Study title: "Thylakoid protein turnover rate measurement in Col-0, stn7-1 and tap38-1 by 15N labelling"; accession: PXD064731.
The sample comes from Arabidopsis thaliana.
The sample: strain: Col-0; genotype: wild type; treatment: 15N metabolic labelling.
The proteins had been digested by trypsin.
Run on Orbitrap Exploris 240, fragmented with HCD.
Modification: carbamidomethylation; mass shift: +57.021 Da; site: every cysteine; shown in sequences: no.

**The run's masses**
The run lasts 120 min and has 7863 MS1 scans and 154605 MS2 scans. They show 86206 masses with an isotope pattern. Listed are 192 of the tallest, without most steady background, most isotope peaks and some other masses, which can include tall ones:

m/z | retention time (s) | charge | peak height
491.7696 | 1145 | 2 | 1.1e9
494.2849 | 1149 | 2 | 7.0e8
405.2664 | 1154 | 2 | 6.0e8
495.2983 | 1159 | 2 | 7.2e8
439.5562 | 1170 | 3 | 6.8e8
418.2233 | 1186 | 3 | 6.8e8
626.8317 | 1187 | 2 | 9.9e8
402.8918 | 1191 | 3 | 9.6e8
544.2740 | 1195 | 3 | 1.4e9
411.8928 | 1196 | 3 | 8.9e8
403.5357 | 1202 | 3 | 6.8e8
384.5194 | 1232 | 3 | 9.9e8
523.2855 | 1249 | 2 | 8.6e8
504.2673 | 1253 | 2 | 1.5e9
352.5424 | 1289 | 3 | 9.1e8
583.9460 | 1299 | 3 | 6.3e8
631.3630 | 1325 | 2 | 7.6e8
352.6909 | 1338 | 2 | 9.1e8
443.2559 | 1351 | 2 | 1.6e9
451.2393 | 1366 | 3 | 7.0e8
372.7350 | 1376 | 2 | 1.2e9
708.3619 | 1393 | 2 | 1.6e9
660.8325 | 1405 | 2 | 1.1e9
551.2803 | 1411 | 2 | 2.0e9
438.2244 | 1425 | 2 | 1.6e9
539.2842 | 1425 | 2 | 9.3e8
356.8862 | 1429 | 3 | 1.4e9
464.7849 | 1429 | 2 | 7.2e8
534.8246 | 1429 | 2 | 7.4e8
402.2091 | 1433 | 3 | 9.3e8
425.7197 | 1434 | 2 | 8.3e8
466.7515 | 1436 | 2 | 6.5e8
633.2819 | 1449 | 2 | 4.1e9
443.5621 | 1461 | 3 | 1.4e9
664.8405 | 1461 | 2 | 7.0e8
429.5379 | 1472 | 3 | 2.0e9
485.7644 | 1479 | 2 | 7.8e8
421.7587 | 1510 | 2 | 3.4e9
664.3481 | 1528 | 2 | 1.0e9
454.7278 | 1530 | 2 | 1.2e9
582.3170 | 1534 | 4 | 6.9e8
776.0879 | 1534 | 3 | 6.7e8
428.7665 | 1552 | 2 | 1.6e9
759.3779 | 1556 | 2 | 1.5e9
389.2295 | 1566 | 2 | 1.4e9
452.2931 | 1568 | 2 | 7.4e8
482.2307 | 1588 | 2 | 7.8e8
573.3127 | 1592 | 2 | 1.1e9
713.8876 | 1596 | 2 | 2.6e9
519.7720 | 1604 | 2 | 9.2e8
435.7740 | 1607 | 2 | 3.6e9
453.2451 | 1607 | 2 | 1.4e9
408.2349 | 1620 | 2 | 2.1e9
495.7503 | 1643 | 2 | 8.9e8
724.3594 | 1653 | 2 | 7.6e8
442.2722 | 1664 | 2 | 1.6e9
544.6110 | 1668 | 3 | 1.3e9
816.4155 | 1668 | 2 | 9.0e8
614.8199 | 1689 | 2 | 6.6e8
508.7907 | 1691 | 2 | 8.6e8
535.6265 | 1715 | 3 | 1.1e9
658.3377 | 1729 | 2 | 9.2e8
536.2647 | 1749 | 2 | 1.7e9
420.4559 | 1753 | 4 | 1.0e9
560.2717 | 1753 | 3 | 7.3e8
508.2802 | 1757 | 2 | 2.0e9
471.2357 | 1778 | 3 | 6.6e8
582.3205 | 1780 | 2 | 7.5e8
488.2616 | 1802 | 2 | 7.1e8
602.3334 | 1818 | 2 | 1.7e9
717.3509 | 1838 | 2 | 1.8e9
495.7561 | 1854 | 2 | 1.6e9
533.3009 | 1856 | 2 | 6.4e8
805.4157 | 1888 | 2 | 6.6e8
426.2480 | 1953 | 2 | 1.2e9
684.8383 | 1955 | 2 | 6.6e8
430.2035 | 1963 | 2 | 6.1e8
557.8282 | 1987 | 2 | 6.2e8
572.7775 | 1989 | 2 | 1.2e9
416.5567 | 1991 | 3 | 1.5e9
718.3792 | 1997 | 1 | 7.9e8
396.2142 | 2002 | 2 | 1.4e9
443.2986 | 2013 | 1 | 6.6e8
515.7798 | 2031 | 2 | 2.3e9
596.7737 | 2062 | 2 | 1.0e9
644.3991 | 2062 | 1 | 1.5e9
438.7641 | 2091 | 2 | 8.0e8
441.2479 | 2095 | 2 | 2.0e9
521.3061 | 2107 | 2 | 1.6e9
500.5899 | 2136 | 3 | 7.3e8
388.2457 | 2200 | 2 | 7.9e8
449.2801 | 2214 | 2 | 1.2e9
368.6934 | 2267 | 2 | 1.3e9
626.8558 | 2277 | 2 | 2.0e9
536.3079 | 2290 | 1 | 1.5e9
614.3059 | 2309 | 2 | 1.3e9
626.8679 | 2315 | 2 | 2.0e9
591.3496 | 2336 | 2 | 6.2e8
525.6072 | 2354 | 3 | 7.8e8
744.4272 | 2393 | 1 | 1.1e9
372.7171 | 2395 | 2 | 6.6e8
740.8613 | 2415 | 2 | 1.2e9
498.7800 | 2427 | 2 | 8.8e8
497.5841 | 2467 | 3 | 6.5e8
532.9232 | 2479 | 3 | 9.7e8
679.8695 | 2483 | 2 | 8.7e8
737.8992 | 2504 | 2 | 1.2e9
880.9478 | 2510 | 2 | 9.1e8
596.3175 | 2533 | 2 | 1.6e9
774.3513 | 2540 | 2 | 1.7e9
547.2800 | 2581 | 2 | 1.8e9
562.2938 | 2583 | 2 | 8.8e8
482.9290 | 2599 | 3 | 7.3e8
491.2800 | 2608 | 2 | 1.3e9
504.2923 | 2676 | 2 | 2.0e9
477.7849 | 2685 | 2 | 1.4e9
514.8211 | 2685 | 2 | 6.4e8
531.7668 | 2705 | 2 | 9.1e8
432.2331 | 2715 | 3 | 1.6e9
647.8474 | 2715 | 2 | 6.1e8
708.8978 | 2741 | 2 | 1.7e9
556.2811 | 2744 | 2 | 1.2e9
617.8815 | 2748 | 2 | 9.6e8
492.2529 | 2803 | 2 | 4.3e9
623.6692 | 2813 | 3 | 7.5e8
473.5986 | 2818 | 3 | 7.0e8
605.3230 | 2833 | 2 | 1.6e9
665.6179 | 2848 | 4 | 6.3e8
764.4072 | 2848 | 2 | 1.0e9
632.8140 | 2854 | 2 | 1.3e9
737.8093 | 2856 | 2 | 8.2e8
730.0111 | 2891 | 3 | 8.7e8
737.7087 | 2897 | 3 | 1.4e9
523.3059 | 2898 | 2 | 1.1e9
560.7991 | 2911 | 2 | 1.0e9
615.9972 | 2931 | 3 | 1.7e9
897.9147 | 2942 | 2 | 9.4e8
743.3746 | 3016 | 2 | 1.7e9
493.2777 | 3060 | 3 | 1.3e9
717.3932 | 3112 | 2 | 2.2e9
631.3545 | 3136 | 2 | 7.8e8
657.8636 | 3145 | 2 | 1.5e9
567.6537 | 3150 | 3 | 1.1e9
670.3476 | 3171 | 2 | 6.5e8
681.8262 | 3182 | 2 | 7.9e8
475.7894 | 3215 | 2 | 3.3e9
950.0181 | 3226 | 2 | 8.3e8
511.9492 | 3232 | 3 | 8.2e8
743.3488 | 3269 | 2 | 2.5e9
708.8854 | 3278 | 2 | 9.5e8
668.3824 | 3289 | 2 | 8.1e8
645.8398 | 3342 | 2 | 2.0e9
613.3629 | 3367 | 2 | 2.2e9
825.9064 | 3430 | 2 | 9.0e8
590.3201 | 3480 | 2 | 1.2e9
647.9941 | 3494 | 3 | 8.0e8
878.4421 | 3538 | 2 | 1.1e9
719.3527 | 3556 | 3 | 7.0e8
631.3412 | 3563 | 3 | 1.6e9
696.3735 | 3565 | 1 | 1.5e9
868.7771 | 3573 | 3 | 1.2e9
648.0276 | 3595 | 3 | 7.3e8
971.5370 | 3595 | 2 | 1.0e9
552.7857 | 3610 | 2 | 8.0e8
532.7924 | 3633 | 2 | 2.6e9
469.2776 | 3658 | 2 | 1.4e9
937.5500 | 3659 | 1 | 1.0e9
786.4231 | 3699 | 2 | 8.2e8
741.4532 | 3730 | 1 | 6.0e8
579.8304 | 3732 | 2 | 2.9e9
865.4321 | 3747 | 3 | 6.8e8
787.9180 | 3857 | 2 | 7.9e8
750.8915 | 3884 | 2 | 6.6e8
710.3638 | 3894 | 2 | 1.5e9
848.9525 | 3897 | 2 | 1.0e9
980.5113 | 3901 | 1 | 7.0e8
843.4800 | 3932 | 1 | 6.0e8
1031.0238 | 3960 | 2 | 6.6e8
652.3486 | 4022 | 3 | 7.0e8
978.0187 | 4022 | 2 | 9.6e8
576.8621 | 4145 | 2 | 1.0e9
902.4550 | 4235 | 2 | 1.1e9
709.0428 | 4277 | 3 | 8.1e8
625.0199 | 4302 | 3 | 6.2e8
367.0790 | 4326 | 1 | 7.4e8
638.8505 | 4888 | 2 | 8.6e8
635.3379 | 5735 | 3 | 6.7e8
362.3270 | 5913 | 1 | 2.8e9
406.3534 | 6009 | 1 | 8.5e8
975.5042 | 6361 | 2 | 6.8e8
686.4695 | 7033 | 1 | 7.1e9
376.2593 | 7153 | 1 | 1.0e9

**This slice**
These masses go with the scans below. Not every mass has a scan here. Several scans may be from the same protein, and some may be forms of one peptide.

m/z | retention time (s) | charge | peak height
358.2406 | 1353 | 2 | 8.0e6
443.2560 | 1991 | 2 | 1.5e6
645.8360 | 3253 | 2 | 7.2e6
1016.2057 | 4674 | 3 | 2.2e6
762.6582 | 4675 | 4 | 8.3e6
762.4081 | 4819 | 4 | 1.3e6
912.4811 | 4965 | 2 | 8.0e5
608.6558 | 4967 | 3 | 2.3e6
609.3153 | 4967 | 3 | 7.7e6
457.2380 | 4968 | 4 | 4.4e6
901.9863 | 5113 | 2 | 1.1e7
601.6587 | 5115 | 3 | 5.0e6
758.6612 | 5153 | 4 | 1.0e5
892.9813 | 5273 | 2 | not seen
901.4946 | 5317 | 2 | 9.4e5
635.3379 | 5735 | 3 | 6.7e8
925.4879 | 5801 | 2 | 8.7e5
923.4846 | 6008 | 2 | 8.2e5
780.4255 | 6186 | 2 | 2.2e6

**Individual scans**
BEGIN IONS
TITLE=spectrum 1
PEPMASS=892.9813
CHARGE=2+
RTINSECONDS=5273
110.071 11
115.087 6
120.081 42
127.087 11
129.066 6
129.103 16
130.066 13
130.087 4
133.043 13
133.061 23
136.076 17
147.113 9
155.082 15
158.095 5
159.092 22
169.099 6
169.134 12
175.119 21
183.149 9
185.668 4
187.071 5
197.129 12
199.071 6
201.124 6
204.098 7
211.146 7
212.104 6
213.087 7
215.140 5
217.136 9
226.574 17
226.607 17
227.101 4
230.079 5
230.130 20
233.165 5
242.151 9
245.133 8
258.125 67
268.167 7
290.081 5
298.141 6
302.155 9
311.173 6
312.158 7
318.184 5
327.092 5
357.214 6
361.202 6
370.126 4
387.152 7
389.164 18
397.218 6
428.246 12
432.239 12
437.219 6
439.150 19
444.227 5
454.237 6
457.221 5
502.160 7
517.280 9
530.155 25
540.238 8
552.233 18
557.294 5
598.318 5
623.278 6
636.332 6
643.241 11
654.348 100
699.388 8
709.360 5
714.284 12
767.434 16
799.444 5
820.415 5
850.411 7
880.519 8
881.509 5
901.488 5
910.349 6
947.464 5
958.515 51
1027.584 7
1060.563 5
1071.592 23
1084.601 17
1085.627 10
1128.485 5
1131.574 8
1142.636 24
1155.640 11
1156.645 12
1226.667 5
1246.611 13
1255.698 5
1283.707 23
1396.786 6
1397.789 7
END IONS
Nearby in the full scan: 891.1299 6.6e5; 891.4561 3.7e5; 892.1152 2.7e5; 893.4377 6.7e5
Annotation: 120.081: imm F | 129.103: y1-H2O | 130.087: y1-NH3 | 147.113: y1 | 159.092: imm W | 227.101: y2-NH3 | 230.130: a2 | 242.151: internal LGA | 258.125: b2 | 298.141: internal PEA | 302.155: internal MLG | 318.184: internal GFI | 357.214: y3 | 389.164: b3 | 428.246: y4 | 557.294: y5 | 636.332: y6-H2O | 654.348: y6 | 767.434: y7 | 880.519: y8 | 1027.584: y9 | 1084.601: y10 | 1155.640: y11 | 1156.645: y11+i | 1226.667: y12 | 1283.707: y13 | 1396.786: y14 | 1397.789: y14+i
Candidate: WAMLGAAGFIIPEALN(-17.03)K
Chance of being right: 0.75

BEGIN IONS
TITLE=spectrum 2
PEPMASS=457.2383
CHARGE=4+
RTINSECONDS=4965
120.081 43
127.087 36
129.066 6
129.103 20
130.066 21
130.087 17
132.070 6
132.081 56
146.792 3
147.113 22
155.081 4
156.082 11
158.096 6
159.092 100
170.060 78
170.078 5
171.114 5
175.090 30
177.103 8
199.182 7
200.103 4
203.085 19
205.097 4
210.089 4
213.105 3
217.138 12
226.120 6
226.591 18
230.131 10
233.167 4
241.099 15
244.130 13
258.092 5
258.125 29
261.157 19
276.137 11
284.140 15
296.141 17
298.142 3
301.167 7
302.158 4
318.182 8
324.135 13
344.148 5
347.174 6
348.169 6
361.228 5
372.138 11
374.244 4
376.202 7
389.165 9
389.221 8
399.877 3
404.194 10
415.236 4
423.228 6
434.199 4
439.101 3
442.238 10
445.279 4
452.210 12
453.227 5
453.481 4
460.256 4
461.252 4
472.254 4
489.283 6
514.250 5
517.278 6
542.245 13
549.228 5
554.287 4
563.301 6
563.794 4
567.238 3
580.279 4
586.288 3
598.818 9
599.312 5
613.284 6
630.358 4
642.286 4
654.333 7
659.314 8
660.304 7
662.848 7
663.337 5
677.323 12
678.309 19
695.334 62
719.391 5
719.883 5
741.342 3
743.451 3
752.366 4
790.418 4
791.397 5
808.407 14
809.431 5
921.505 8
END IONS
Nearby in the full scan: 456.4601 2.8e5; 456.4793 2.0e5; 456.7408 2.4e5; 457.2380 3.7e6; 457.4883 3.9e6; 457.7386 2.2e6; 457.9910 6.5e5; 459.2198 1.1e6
Annotation: 120.081: imm F | 129.103: y1-H2O | 130.087: y1-NH3 | 147.113: y1 | 159.092: imm W | 200.103: internal GAA | 230.131: a2 | 244.130: y2-NH3 | 258.125: b2 | 261.157: y2 | 276.137: internal AGF | 318.182: internal GFI | 347.174: internal AAGF | 348.169: y6^2 | 374.244: y3 | 389.165: b3 | 389.221: internal AGFI | 445.279: y4 | 461.252: y8^2 | 549.228: internal PE(+23.96)ALN | 554.287: y10-H2O^2 | 563.301: y10^2 | 598.818: y11^2 | 654.333: y13-NH3^2 | 662.848: y13^2 | 677.323: y6-H2O | 678.309: y6-NH3 | 695.334: y6 | 719.391: y14^2 | 791.397: y7-NH3 | 921.505: y8
Candidate: WAMLGAAGFIIPEALNK with an aluminium ion in place of three protons (+23.958 Da); the site is not settled
Chance of being right: 0.90

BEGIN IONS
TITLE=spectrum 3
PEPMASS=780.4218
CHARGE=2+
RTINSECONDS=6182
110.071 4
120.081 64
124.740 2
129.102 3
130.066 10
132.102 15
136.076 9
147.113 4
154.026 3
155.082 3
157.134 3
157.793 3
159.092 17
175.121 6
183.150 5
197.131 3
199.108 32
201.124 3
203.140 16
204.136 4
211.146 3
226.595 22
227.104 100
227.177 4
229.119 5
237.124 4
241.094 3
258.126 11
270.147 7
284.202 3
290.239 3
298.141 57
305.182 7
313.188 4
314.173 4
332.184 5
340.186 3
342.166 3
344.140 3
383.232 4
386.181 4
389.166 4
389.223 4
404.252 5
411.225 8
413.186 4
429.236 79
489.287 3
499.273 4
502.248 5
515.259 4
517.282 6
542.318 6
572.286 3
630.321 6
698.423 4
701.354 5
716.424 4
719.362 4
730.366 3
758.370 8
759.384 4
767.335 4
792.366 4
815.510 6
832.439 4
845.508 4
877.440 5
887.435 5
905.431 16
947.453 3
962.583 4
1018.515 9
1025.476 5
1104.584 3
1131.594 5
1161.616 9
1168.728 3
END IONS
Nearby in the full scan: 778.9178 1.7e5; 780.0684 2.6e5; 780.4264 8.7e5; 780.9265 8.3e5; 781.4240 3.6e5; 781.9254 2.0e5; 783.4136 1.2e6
Against scan 2, this peptide measures about 266.10 Da lighter. Recurring here: that scan's b2 and b3. Moved by the same mass: scan 2's y6 to 429.236 (y4 here).
Annotation: 120.081: imm F | 132.102: y1 | 159.092: imm W | 203.140: y2 | 258.126: b2 | 298.141: internal PEA | 313.188: internal LGAA | 314.173: y3-H2O | 332.184: y3 | 340.186: internal IPE | 389.166: b3 | 389.223: internal AGFI | 411.225: y4-H2O | 429.236: y4 | 502.248: b4 | 542.318: y5 | 701.354: b7 | 758.370: b8 | 877.440: a9 | 887.435: b9-H2O | 905.431: b9 | 1018.515: b10 | 1131.594: b11
Candidate: WAMLGAAGFIIPEAL
Chance of being right: 0.99

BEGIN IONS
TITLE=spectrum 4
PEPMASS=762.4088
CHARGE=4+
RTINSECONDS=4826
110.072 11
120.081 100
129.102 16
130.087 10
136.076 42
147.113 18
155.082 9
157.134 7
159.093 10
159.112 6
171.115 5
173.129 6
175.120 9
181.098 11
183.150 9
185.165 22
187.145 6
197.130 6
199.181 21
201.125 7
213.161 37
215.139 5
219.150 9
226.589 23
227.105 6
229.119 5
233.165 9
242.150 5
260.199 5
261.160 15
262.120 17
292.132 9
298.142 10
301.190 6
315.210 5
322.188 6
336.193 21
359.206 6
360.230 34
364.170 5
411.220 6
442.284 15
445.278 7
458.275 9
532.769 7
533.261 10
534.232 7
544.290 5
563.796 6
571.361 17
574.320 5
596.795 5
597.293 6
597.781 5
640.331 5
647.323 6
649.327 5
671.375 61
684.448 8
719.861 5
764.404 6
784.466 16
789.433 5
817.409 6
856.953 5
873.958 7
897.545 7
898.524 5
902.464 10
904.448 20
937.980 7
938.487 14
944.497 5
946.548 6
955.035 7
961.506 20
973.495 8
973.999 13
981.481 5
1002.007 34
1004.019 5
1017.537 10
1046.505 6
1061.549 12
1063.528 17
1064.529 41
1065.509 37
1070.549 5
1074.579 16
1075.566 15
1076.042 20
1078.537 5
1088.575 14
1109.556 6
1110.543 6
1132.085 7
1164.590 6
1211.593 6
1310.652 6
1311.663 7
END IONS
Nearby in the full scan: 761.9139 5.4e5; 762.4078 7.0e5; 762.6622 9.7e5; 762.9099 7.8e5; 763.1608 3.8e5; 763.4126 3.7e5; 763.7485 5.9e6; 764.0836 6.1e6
Against scan 2, the neutral mass is about 1220.68 Da heavier. Recurring here: scan 2's y1, y2 and y4.
Annotation: 110.072: imm H | 120.081: imm F | 129.102: y1-H2O | 130.087: y1-NH3 | 136.076: imm Y | 147.113: y1 | 159.093: imm W | 242.150: internal LGA | 261.160: y2 | 292.132: b2 | 298.142: internal PEA | 322.188: internal IHA | 336.193: y6^2 | 445.278: y4 | 574.320: y5 | 649.327: b17^3 | 671.375: y6 | 784.466: y7 | 817.409: b13^2 | 873.958: b14^2 | 897.545: y8 | 902.464: b15^2 | 937.980: b16^2 | 938.487: b16^2+i | 973.495: b17^2 | 973.999: b17^2+i | 1002.007: b18^2 | 1132.085: b20^2
Candidate: YQAFELIHARWAM(+15.99)LGAAGFIIPEALNK
Chance of being right: 0.98

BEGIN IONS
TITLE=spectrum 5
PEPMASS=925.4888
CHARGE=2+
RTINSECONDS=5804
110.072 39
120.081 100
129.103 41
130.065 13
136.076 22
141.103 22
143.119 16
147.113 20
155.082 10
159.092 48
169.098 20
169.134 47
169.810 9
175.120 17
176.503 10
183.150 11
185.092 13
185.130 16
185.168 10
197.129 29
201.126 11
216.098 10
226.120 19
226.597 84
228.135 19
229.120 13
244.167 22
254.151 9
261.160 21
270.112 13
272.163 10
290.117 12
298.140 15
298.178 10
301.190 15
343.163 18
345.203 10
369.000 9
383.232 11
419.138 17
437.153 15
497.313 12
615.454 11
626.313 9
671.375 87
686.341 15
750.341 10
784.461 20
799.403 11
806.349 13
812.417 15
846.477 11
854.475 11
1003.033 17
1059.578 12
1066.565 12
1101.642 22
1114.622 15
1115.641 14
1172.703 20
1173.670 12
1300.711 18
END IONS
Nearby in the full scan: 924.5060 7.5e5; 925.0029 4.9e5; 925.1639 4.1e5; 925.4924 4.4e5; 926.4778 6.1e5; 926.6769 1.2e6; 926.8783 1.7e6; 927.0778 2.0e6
Compared with scan 4, this peptide measures about 1196.64 Da lighter. Shared peaks include that scan's y1, y2, y6 and y7.
Annotation: 120.081: imm F | 129.103: y1-H2O | 147.113: y1 | 159.092: imm W | 261.160: y2 | 290.117: b2 | 298.140: internal PEA | 419.138: b3-H2O | 437.153: b3 | 671.375: y6 | 784.461: y7 | 806.349: b8 | 1101.642: y10 | 1300.711: y13
Candidate: W(+31.99)AM(+15.99)LGAAGFIIPEALNK
Chance of being right: 0.90

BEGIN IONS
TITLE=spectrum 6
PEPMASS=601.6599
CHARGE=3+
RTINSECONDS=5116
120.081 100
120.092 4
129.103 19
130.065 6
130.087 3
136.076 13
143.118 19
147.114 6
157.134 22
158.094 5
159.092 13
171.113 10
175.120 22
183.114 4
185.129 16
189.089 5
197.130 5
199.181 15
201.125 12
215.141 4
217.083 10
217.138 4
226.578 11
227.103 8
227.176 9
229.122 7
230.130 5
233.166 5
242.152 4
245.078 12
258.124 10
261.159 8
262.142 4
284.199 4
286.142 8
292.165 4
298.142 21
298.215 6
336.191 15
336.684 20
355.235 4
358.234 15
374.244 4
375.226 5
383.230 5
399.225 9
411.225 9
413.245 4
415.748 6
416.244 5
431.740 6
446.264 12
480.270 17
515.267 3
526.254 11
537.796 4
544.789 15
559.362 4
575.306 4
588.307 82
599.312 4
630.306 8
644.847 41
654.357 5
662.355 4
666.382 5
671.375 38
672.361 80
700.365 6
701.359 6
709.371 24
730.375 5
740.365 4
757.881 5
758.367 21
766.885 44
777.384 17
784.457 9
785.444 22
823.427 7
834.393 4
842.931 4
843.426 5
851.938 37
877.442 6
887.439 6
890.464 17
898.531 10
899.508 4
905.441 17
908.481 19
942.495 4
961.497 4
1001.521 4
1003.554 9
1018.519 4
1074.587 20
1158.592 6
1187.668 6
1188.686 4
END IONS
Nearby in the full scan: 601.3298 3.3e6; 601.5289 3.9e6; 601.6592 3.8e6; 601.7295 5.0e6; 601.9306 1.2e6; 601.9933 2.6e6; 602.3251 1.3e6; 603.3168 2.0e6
Relative to scan 2, the neutral mass is about 22.97 Da lighter. Shared peaks include that scan's b2 and y1. Moved by the same mass, divided by the ion's charge: that scan's y6 to 672.361, y6^2 to 336.684, y8 to 898.531.
Annotation: 120.081: imm F | 129.103: y1-H2O | 130.087: y1-NH3 | 147.114: y1 | 159.092: imm W | 230.130: a2 | 242.152: internal LGA | 258.124: b2 | 262.142: y2 | 298.142: internal PEA | 336.684: y6^2 | 374.244: internal FII | 375.226: y3 | 411.225: internal IPEA | 446.264: y4 | 526.254: internal PEALN(+0.98) | 575.306: y5 | 630.306: b6 | 672.361: y6 | 730.375: a8 | 740.365: b8-H2O | 758.367: b8 | 785.444: y7 | 877.442: a9 | 898.531: y8 | 905.441: b9 | 1018.519: b10
Candidate: WAMLGAAGFIIPEALN(+0.98)K
Chance of being right: 0.98

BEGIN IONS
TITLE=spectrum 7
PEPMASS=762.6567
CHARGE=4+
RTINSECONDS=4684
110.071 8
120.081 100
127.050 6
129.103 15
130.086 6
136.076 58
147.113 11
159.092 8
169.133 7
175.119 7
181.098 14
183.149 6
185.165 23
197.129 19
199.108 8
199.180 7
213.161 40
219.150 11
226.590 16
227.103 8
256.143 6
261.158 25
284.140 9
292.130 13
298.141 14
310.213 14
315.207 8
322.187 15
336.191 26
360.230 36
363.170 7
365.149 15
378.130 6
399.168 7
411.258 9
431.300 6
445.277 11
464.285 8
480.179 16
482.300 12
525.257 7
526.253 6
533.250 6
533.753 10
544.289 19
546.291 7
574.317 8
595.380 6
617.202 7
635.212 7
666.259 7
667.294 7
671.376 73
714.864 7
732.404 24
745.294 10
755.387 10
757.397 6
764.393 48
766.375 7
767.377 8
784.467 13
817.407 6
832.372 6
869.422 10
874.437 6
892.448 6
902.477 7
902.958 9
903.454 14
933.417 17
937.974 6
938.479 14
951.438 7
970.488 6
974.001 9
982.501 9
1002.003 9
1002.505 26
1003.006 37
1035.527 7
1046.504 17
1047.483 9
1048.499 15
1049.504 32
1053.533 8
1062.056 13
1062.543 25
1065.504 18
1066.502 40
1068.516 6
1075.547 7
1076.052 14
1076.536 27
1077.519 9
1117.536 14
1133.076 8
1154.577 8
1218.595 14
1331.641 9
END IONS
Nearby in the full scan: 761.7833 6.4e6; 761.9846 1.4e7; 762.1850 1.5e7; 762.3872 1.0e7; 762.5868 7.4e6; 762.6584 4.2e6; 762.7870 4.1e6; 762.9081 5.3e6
Annotation: 110.071: imm H | 120.081: imm F | 129.103: y1-H2O | 130.086: y1-NH3 | 136.076: imm Y | 147.113: y1 | 159.092: imm W | 261.158: y2 | 292.130: b2 | 298.141: internal PEA | 322.187: internal IHA | 336.191: y6^2 | 363.170: b3 | 445.277: y4 | 574.317: y5 | 671.376: y6 | 784.467: y7 | 817.407: b13^2 | 937.974: b16^2 | 938.479: b16^2+i | 1002.003: b18^2 | 1002.505: b8 | 1075.547: b19^2 | 1076.052: b19^2+i
Candidate: YQAFELIHARWAM(+15.99)LGAAGFIIPEALNK isolated at M+1
Chance of being right: 0.85

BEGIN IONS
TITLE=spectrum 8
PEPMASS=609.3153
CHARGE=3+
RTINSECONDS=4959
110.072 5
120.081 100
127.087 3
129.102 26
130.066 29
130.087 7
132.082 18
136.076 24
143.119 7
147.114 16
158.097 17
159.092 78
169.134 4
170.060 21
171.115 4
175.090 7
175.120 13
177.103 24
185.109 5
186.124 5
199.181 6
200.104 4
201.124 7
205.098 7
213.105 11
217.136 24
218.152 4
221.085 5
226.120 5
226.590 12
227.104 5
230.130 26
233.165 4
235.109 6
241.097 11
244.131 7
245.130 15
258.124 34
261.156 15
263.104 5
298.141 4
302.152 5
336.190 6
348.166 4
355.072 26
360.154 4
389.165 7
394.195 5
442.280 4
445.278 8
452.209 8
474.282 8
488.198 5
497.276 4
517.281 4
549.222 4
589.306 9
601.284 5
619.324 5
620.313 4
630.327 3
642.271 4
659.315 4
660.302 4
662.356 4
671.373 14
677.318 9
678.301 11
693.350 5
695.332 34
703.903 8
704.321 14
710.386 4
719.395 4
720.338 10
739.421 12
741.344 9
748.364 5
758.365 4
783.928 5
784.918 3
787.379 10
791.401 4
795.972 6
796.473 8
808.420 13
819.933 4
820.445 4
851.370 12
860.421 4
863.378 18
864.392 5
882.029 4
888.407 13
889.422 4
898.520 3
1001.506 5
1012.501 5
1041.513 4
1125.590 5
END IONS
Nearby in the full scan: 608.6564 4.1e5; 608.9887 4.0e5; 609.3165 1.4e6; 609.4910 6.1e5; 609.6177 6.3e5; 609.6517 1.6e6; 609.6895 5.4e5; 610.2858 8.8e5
The same neutral mass as scan 2, at another charge and at about the same time. The peaks in common include that scan's b2, b3, y1, y2, y4, y6, y6^2 and y14^2.
Annotation: 120.081: imm F | 129.102: y1-H2O | 130.087: y1-NH3 | 147.114: y1 | 159.092: imm W | 200.104: internal GAA | 230.130: a2 | 244.131: y2-NH3 | 258.124: b2 | 261.156: y2 | 302.152: internal MLG | 348.166: y6^2 | 389.165: b3 | 445.278: y4 | 549.222: internal PE(+23.96)ALN | 677.318: y6-H2O | 678.301: y6-NH3 | 695.332: y6 | 710.386: y14-H2O^2 | 719.395: y14^2 | 758.365: b8 | 784.918: y15^2 | 791.401: y7-NH3 | 808.420: y7 | 1125.590: y10
Candidate: WAMLGAAGFIIPEALNK plus an aluminium ion in place of three protons (+23.958 Da), site not determined
Chance of being right: 0.90

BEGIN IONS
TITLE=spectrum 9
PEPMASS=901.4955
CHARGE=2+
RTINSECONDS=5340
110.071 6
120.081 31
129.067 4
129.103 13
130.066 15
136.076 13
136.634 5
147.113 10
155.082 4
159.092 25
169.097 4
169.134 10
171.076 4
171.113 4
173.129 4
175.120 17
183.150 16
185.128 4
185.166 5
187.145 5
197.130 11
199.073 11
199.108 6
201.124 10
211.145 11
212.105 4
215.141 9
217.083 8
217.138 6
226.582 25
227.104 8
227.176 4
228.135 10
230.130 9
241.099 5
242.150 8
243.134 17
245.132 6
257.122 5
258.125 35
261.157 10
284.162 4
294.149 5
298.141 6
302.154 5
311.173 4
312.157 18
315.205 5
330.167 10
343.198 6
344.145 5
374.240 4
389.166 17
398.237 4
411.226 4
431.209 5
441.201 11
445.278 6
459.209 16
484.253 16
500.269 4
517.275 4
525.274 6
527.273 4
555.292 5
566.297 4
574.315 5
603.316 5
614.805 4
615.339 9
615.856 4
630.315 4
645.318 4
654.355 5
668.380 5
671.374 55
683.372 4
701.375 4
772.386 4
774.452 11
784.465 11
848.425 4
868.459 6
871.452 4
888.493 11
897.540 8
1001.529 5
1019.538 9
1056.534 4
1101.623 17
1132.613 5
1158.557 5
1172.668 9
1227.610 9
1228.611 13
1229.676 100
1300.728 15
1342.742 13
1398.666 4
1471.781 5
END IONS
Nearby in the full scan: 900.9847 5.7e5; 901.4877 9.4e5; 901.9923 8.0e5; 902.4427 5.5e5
Compared with scan 6, this peptide measures about 0.98 Da lighter. Shared peaks include scan 6's b2, b6 and y1. Shifted by that mass: that scan's y2 to 261.157, y3 to 374.240, y4 to 445.278, y5 to 574.315, y6 to 671.374.
Annotation: 120.081: imm F | 129.103: y1-H2O | 147.113: y1 | 159.092: imm W | 230.130: a2 | 242.150: internal LGA | 258.125: b2 | 261.157: y2 | 298.141: internal PEA | 302.154: internal MLG | 374.240: y3 | 389.166: b3 | 411.226: internal IPEA | 445.278: y4 | 574.315: y5 | 630.315: b6 | 654.355: y6-NH3 | 671.374: y6 | 784.465: y7 | 897.540: y8 | 1101.623: y10 | 1172.668: y11 | 1300.728: y13
Candidate: WAMLGAAGFIIPEALNK
Chance of being right: 0.99

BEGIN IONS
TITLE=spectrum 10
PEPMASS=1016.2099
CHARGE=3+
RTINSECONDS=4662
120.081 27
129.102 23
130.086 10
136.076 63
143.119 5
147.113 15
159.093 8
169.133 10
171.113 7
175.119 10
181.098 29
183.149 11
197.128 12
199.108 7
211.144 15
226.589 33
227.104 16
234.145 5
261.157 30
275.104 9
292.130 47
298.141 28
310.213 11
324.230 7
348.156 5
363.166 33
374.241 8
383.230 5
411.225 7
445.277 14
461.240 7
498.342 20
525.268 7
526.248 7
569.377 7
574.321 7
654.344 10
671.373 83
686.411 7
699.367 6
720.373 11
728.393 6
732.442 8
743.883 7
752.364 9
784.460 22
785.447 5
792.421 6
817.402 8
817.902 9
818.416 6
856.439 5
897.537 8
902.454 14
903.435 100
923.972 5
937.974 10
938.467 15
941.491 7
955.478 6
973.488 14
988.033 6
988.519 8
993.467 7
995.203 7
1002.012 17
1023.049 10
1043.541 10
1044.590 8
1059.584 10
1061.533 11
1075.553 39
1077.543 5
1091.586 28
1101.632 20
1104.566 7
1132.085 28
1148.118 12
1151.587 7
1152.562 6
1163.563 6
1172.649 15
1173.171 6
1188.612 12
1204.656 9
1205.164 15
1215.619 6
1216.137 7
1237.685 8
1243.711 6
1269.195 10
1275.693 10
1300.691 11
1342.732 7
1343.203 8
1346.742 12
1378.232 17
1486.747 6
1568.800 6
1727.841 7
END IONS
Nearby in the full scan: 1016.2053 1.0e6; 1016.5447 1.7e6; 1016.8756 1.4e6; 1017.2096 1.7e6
Same neutral mass as scan 4, at another charge, but 3 min earlier. The peaks in common include scan 4's b20^2, y1, y2, y4, y5, y6, y7 and y8.
Annotation: 120.081: imm F | 129.102: y1-H2O | 130.086: y1-NH3 | 136.076: imm Y | 143.119: internal LG-CO | 147.113: y1 | 159.093: imm W | 171.113: internal LG | 183.149: internal IP-CO | 199.108: internal PE-CO | 211.144: internal IP | 227.104: internal PE | 261.157: y2 | 275.104: b2-NH3 | 292.130: b2 | 298.141: internal PEA | 324.230: internal IIP | 348.156: internal AFE | 363.166: b3 | 374.241: y3 | 411.225: internal IPEA | 445.277: y4 | 461.240: internal AFEL | 525.268: internal PEALN | 574.321: y5 | 654.344: y6-NH3 | 671.373: y6 | 699.367: b11-H2O^2 | 743.883: b12^2 | 752.364: b6 | 784.460: y7 | 817.402: b13^2 | 817.902: b13^2+i | 897.537: y8 | 902.454: b15^2 | 937.974: b16^2 | 938.467: b16^2+i | 973.488: b17^2 | 1002.012: b18^2 | 1023.049: y19^2 | 1044.590: y9 | 1059.584: y20-CH4SO^2 | 1075.553: b19^2 | 1091.586: y20^2 | 1101.632: y10 | 1132.085: b20^2 | 1148.118: y21^2 | 1172.649: y11 | 1188.612: b21^2 | 1204.656: y22^2 | 1205.164: y22^2+i | 1243.711: y12 | 1269.195: y23^2 | 1342.732: y24^2 | 1378.232: y25^2 | 1486.747: b12
Candidate: YQAFELIHARWAM(+15.99)LGAAGFIIPEALNK
Chance of being right: 0.99

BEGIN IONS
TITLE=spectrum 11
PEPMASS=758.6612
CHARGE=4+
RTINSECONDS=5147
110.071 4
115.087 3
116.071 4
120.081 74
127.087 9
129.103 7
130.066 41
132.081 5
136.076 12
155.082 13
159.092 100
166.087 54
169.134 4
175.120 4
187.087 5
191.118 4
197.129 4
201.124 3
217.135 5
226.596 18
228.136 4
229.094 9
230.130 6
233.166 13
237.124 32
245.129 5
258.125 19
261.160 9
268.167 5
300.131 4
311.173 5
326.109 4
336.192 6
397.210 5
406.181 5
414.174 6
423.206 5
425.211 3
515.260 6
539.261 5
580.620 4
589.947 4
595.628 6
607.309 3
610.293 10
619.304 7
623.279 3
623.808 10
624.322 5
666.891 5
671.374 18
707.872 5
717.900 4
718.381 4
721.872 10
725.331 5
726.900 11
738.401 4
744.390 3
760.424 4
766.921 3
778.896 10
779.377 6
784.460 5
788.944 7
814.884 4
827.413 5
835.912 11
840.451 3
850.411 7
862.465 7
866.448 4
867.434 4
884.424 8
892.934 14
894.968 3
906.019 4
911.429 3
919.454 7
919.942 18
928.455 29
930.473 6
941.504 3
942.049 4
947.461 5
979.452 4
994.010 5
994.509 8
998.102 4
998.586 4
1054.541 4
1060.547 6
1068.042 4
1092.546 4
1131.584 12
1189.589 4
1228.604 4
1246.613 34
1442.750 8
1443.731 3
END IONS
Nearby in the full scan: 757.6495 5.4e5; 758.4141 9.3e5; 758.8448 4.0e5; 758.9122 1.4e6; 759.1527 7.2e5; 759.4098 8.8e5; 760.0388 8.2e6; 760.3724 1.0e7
Annotation: none made
Candidate: no peptide assigned

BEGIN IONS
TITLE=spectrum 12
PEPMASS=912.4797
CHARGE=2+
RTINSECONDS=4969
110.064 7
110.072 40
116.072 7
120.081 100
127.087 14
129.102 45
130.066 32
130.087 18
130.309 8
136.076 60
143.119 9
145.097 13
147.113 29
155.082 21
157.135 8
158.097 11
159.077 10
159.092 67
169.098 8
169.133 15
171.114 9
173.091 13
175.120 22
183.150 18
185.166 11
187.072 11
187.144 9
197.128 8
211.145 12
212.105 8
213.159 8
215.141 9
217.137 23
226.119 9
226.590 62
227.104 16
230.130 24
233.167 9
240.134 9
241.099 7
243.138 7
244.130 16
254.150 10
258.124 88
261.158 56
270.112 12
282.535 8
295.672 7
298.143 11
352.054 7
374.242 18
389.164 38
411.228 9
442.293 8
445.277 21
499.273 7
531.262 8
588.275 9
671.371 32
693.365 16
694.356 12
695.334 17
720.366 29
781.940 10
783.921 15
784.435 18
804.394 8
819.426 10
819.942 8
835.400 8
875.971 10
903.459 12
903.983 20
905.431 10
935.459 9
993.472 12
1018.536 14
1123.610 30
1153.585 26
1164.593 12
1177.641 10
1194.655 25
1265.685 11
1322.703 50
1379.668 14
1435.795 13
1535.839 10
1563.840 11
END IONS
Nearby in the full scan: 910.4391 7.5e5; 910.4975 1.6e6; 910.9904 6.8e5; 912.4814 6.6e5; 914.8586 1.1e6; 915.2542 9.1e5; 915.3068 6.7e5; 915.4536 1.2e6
Compared with scan 9, the neutral mass is about 21.97 Da heavier. The peaks in common include that scan's b2, b3, y1, y2, y3 and y4. Moved by the same mass: that scan's y10 to 1123.610, y11 to 1194.655, y13 to 1322.703.
Annotation: 120.081: imm F | 129.102: y1-H2O | 130.087: y1-NH3 | 143.119: internal LG-CO | 147.113: y1 | 159.092: imm W | 171.114: internal LG | 183.150: internal IP-CO | 211.145: internal IP | 230.130: a2 | 244.130: y2-NH3 | 258.124: b2 | 261.158: y2 | 374.242: y3 | 389.164: b3 | 445.277: y4 | 693.365: y6 | 783.921: y15^2 | 819.426: y16^2 | 903.459: precursor-H2O^2 | 903.983: precursor-NH3^2 | 905.431: b9 | 1018.536: b10 | 1123.610: y10 | 1177.641: y11-NH3 | 1194.655: y11 | 1265.685: y12 | 1322.703: y13 | 1379.668: b13 | 1435.795: y14
Candidate: WAMLGAAGFIIPEALNK + a sodium ion in place of a proton (+21.982 Da) (site open)
Chance of being right: 0.90

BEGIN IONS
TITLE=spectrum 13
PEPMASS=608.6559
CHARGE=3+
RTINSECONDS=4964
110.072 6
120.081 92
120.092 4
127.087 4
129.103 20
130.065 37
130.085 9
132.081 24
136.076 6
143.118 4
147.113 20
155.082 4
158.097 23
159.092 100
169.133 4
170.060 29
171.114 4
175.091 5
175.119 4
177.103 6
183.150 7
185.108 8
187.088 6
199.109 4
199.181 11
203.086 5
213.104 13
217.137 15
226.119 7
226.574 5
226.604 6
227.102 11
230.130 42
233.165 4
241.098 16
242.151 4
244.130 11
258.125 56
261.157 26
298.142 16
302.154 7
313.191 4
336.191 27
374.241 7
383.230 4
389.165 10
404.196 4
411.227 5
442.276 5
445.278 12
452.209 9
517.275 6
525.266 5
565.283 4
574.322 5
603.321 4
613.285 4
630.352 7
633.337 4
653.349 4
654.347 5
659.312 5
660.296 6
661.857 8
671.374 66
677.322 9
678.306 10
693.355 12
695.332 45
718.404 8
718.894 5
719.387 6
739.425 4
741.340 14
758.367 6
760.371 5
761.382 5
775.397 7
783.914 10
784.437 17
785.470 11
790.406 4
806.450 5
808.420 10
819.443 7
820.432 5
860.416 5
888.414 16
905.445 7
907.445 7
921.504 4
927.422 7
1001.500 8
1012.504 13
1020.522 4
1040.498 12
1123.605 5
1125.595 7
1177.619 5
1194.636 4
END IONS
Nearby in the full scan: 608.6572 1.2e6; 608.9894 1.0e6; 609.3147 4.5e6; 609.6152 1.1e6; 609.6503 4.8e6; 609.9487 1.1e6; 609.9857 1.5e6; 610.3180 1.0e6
The same neutral mass and time as scan 12, whose y2, y3, y4, y6, y10, y11, y15^2 and y16^2 are here too. So it is probably the same peptide, though this scan can't settle it alone.
Annotation: none made
Candidate: no confident match

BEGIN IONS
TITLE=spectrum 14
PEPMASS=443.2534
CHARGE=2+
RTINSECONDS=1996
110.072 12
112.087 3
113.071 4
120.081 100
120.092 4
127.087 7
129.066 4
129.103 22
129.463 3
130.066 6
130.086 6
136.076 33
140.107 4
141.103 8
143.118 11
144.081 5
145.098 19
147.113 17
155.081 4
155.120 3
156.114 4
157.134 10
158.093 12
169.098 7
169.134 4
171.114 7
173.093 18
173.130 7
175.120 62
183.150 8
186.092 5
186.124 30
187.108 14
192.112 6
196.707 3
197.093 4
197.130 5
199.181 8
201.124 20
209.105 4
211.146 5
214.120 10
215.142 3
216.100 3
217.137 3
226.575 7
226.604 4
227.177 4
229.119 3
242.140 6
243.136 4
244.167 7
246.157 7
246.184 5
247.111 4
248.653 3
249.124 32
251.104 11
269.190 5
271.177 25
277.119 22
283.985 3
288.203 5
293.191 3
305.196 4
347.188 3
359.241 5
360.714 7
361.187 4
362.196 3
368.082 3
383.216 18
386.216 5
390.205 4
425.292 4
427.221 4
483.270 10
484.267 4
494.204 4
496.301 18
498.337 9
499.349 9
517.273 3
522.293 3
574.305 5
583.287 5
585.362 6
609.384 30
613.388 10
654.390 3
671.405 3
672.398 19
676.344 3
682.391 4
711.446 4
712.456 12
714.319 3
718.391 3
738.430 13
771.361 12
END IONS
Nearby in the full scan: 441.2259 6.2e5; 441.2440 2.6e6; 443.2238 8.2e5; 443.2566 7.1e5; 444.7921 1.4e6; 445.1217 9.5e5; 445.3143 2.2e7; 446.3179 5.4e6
Annotation: 110.072: imm H | 112.087: imm R-NH3 | 120.081: imm F | 158.093: y1-NH3 | 175.120: y1 | 246.157: y2 | 248.653: y4^2 | 249.124: a2 | 277.119: b2 | 305.196: y5^2 | 347.188: b6-H2O^2 | 360.714: y6-H2O^2 | 383.216: y3 | 390.205: b3 | 496.301: y4 | 609.384: y5 | 738.430: y6
Candidate: FELIHAR
Chance of being right: 0.99

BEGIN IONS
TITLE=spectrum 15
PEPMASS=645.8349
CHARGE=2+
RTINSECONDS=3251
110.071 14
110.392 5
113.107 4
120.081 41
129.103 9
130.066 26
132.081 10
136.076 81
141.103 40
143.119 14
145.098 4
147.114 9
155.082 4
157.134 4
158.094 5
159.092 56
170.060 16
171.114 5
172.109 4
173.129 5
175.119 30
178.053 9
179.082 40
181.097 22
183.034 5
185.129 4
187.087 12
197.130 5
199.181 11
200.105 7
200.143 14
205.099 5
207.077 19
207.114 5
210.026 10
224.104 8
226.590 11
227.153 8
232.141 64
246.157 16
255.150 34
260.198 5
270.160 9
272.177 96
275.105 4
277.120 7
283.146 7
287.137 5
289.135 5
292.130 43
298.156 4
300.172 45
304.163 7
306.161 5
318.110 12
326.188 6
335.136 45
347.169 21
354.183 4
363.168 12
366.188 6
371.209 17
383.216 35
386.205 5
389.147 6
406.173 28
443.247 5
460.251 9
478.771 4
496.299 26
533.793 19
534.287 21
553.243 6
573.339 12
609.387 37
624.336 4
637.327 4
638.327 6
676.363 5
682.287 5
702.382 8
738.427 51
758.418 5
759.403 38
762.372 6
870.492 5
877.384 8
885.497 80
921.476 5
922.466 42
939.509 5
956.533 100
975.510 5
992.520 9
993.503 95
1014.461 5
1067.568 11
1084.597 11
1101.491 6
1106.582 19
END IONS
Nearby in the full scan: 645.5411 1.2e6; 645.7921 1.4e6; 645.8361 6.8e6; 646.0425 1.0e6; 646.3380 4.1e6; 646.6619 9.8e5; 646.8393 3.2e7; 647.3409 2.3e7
Against scan 14, the neutral mass is about 405.16 Da heavier. Shared peaks include scan 14's y1, y2, y3, y4, y5 and y6. Moved by the same mass: that scan's b2 to 682.287 (b5 here).
Annotation: 110.071: imm H | 120.081: imm F | 136.076: imm Y | 158.094: y1-NH3 | 172.109: internal QA-CO | 175.119: y1 | 179.082: a1 | 200.105: internal QA | 207.077: b1 | 246.157: y2 | 277.120: internal FE | 318.110: b2-NH3 | 335.136: b2 | 366.188: y3-NH3 | 383.216: y3 | 389.147: b3-NH3 | 406.173: b3 | 443.247: y7^2 | 478.771: y8^2 | 496.299: y4 | 533.793: y9-H2O^2 | 534.287: y9-NH3^2 | 553.243: b4 | 609.387: y5 | 637.327: precursor-NH3^2 | 682.287: b5 | 738.427: y6 | 885.497: y7 | 939.509: y8-NH3 | 956.533: y8 | 1067.568: y9-NH3 | 1084.597: y9
Candidate: (+43.01)-YQAFELIHAR
Chance of being right: 0.85

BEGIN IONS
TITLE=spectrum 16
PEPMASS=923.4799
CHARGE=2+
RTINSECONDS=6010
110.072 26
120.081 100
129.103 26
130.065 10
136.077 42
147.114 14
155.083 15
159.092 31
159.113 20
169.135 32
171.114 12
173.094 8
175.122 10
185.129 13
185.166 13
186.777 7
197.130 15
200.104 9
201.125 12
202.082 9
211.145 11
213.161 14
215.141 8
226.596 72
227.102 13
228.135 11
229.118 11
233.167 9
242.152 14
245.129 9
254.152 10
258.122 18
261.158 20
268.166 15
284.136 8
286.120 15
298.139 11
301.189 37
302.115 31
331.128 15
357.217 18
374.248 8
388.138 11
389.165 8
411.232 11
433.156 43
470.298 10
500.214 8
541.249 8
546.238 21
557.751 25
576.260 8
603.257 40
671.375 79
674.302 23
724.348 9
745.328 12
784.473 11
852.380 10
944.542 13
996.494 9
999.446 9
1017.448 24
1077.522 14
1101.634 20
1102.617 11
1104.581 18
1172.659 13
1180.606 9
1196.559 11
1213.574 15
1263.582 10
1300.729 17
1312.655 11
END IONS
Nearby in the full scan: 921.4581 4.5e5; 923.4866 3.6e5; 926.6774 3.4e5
Against scan 5, this peptide measures about 4.02 Da lighter. Recurring here: that scan's y1, y2, y6, y10 and y13.
Annotation: 120.081: imm F | 129.103: y1-H2O | 147.114: y1 | 159.092: imm W | 200.104: internal GAA | 242.152: internal LGA | 258.122: a2 | 261.158: y2 | 286.120: b2 | 298.139: internal PEA | 357.217: y3-NH3 | 374.248: internal FII | 433.156: b3 | 546.238: b4 | 603.257: b5 | 671.375: y6 | 674.302: b6 | 745.328: b7 | 1101.634: y10 | 1172.659: y11 | 1300.729: y13
Candidate: (+27.99)-WAM(+15.99)LGAAGFIIPEALNK
Chance of being right: 0.65
Close rivals: (+27.99)-W(+15.99)AMLGAAGFIIPEALNK (confidence 0.25)

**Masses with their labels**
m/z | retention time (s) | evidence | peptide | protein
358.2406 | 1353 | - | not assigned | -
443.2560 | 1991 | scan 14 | FELIHAR | LHCB5 (or a close relative)
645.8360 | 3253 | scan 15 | (+43.01)-YQAFELIHAR | LHCB5
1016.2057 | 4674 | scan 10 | YQAFELIHARWAM(+15.99)LGAAGFIIPEALNK | LHCB5
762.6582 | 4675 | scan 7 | YQAFELIHARWAM(+15.99)LGAAGFIIPEALNK isolated at M+1 | LHCB5
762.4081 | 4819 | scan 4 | YQAFELIHARWAM(+15.99)LGAAGFIIPEALNK | LHCB5
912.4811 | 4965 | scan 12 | WAMLGAAGFIIPEALNK with a sodium ion in place of a proton (+21.982 Da) (unlocalised) | LHCB5
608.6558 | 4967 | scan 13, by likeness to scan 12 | WAMLGAAGFIIPEALNK with a sodium ion in place of a proton (+21.982 Da); the site is not settled | LHCB5
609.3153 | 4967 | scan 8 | WAMLGAAGFIIPEALNK and an aluminium ion in place of three protons (+23.958 Da), position not fixed by the fragments | LHCB5
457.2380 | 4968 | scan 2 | WAMLGAAGFIIPEALNK and an aluminium ion in place of three protons (+23.958 Da), position not fixed by the fragments | LHCB5
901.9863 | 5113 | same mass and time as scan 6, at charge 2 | WAMLGAAGFIIPEALN(+0.98)K | LHCB5
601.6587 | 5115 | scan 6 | WAMLGAAGFIIPEALN(+0.98)K | LHCB5
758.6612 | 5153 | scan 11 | not assigned | -
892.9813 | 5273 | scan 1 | WAMLGAAGFIIPEALN(-17.03)K (uncertain) | LHCB5, if the peptide is right
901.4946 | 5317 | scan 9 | WAMLGAAGFIIPEALNK | LHCB5
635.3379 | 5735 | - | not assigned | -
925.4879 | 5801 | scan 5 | W(+31.99)AM(+15.99)LGAAGFIIPEALNK | LHCB5
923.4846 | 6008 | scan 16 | (+27.99)-WAM(+15.99)LGAAGFIIPEALNK (site uncertain) | LHCB5
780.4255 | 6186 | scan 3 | WAMLGAAGFIIPEAL | LHCB5

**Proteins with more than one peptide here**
- Scans 2, 3, 4, 5, 6, 7, 8, 9, 10, 12, 14, 15 and 16: 5 peptides of Chlorophyll a-b binding protein CP26, chloroplastic (LHCB5, Q9XF89). These scans cover residues 110-136 of its 280 residues. 1 of the peptides could also come from a close relative. Scan 1 may belong here too.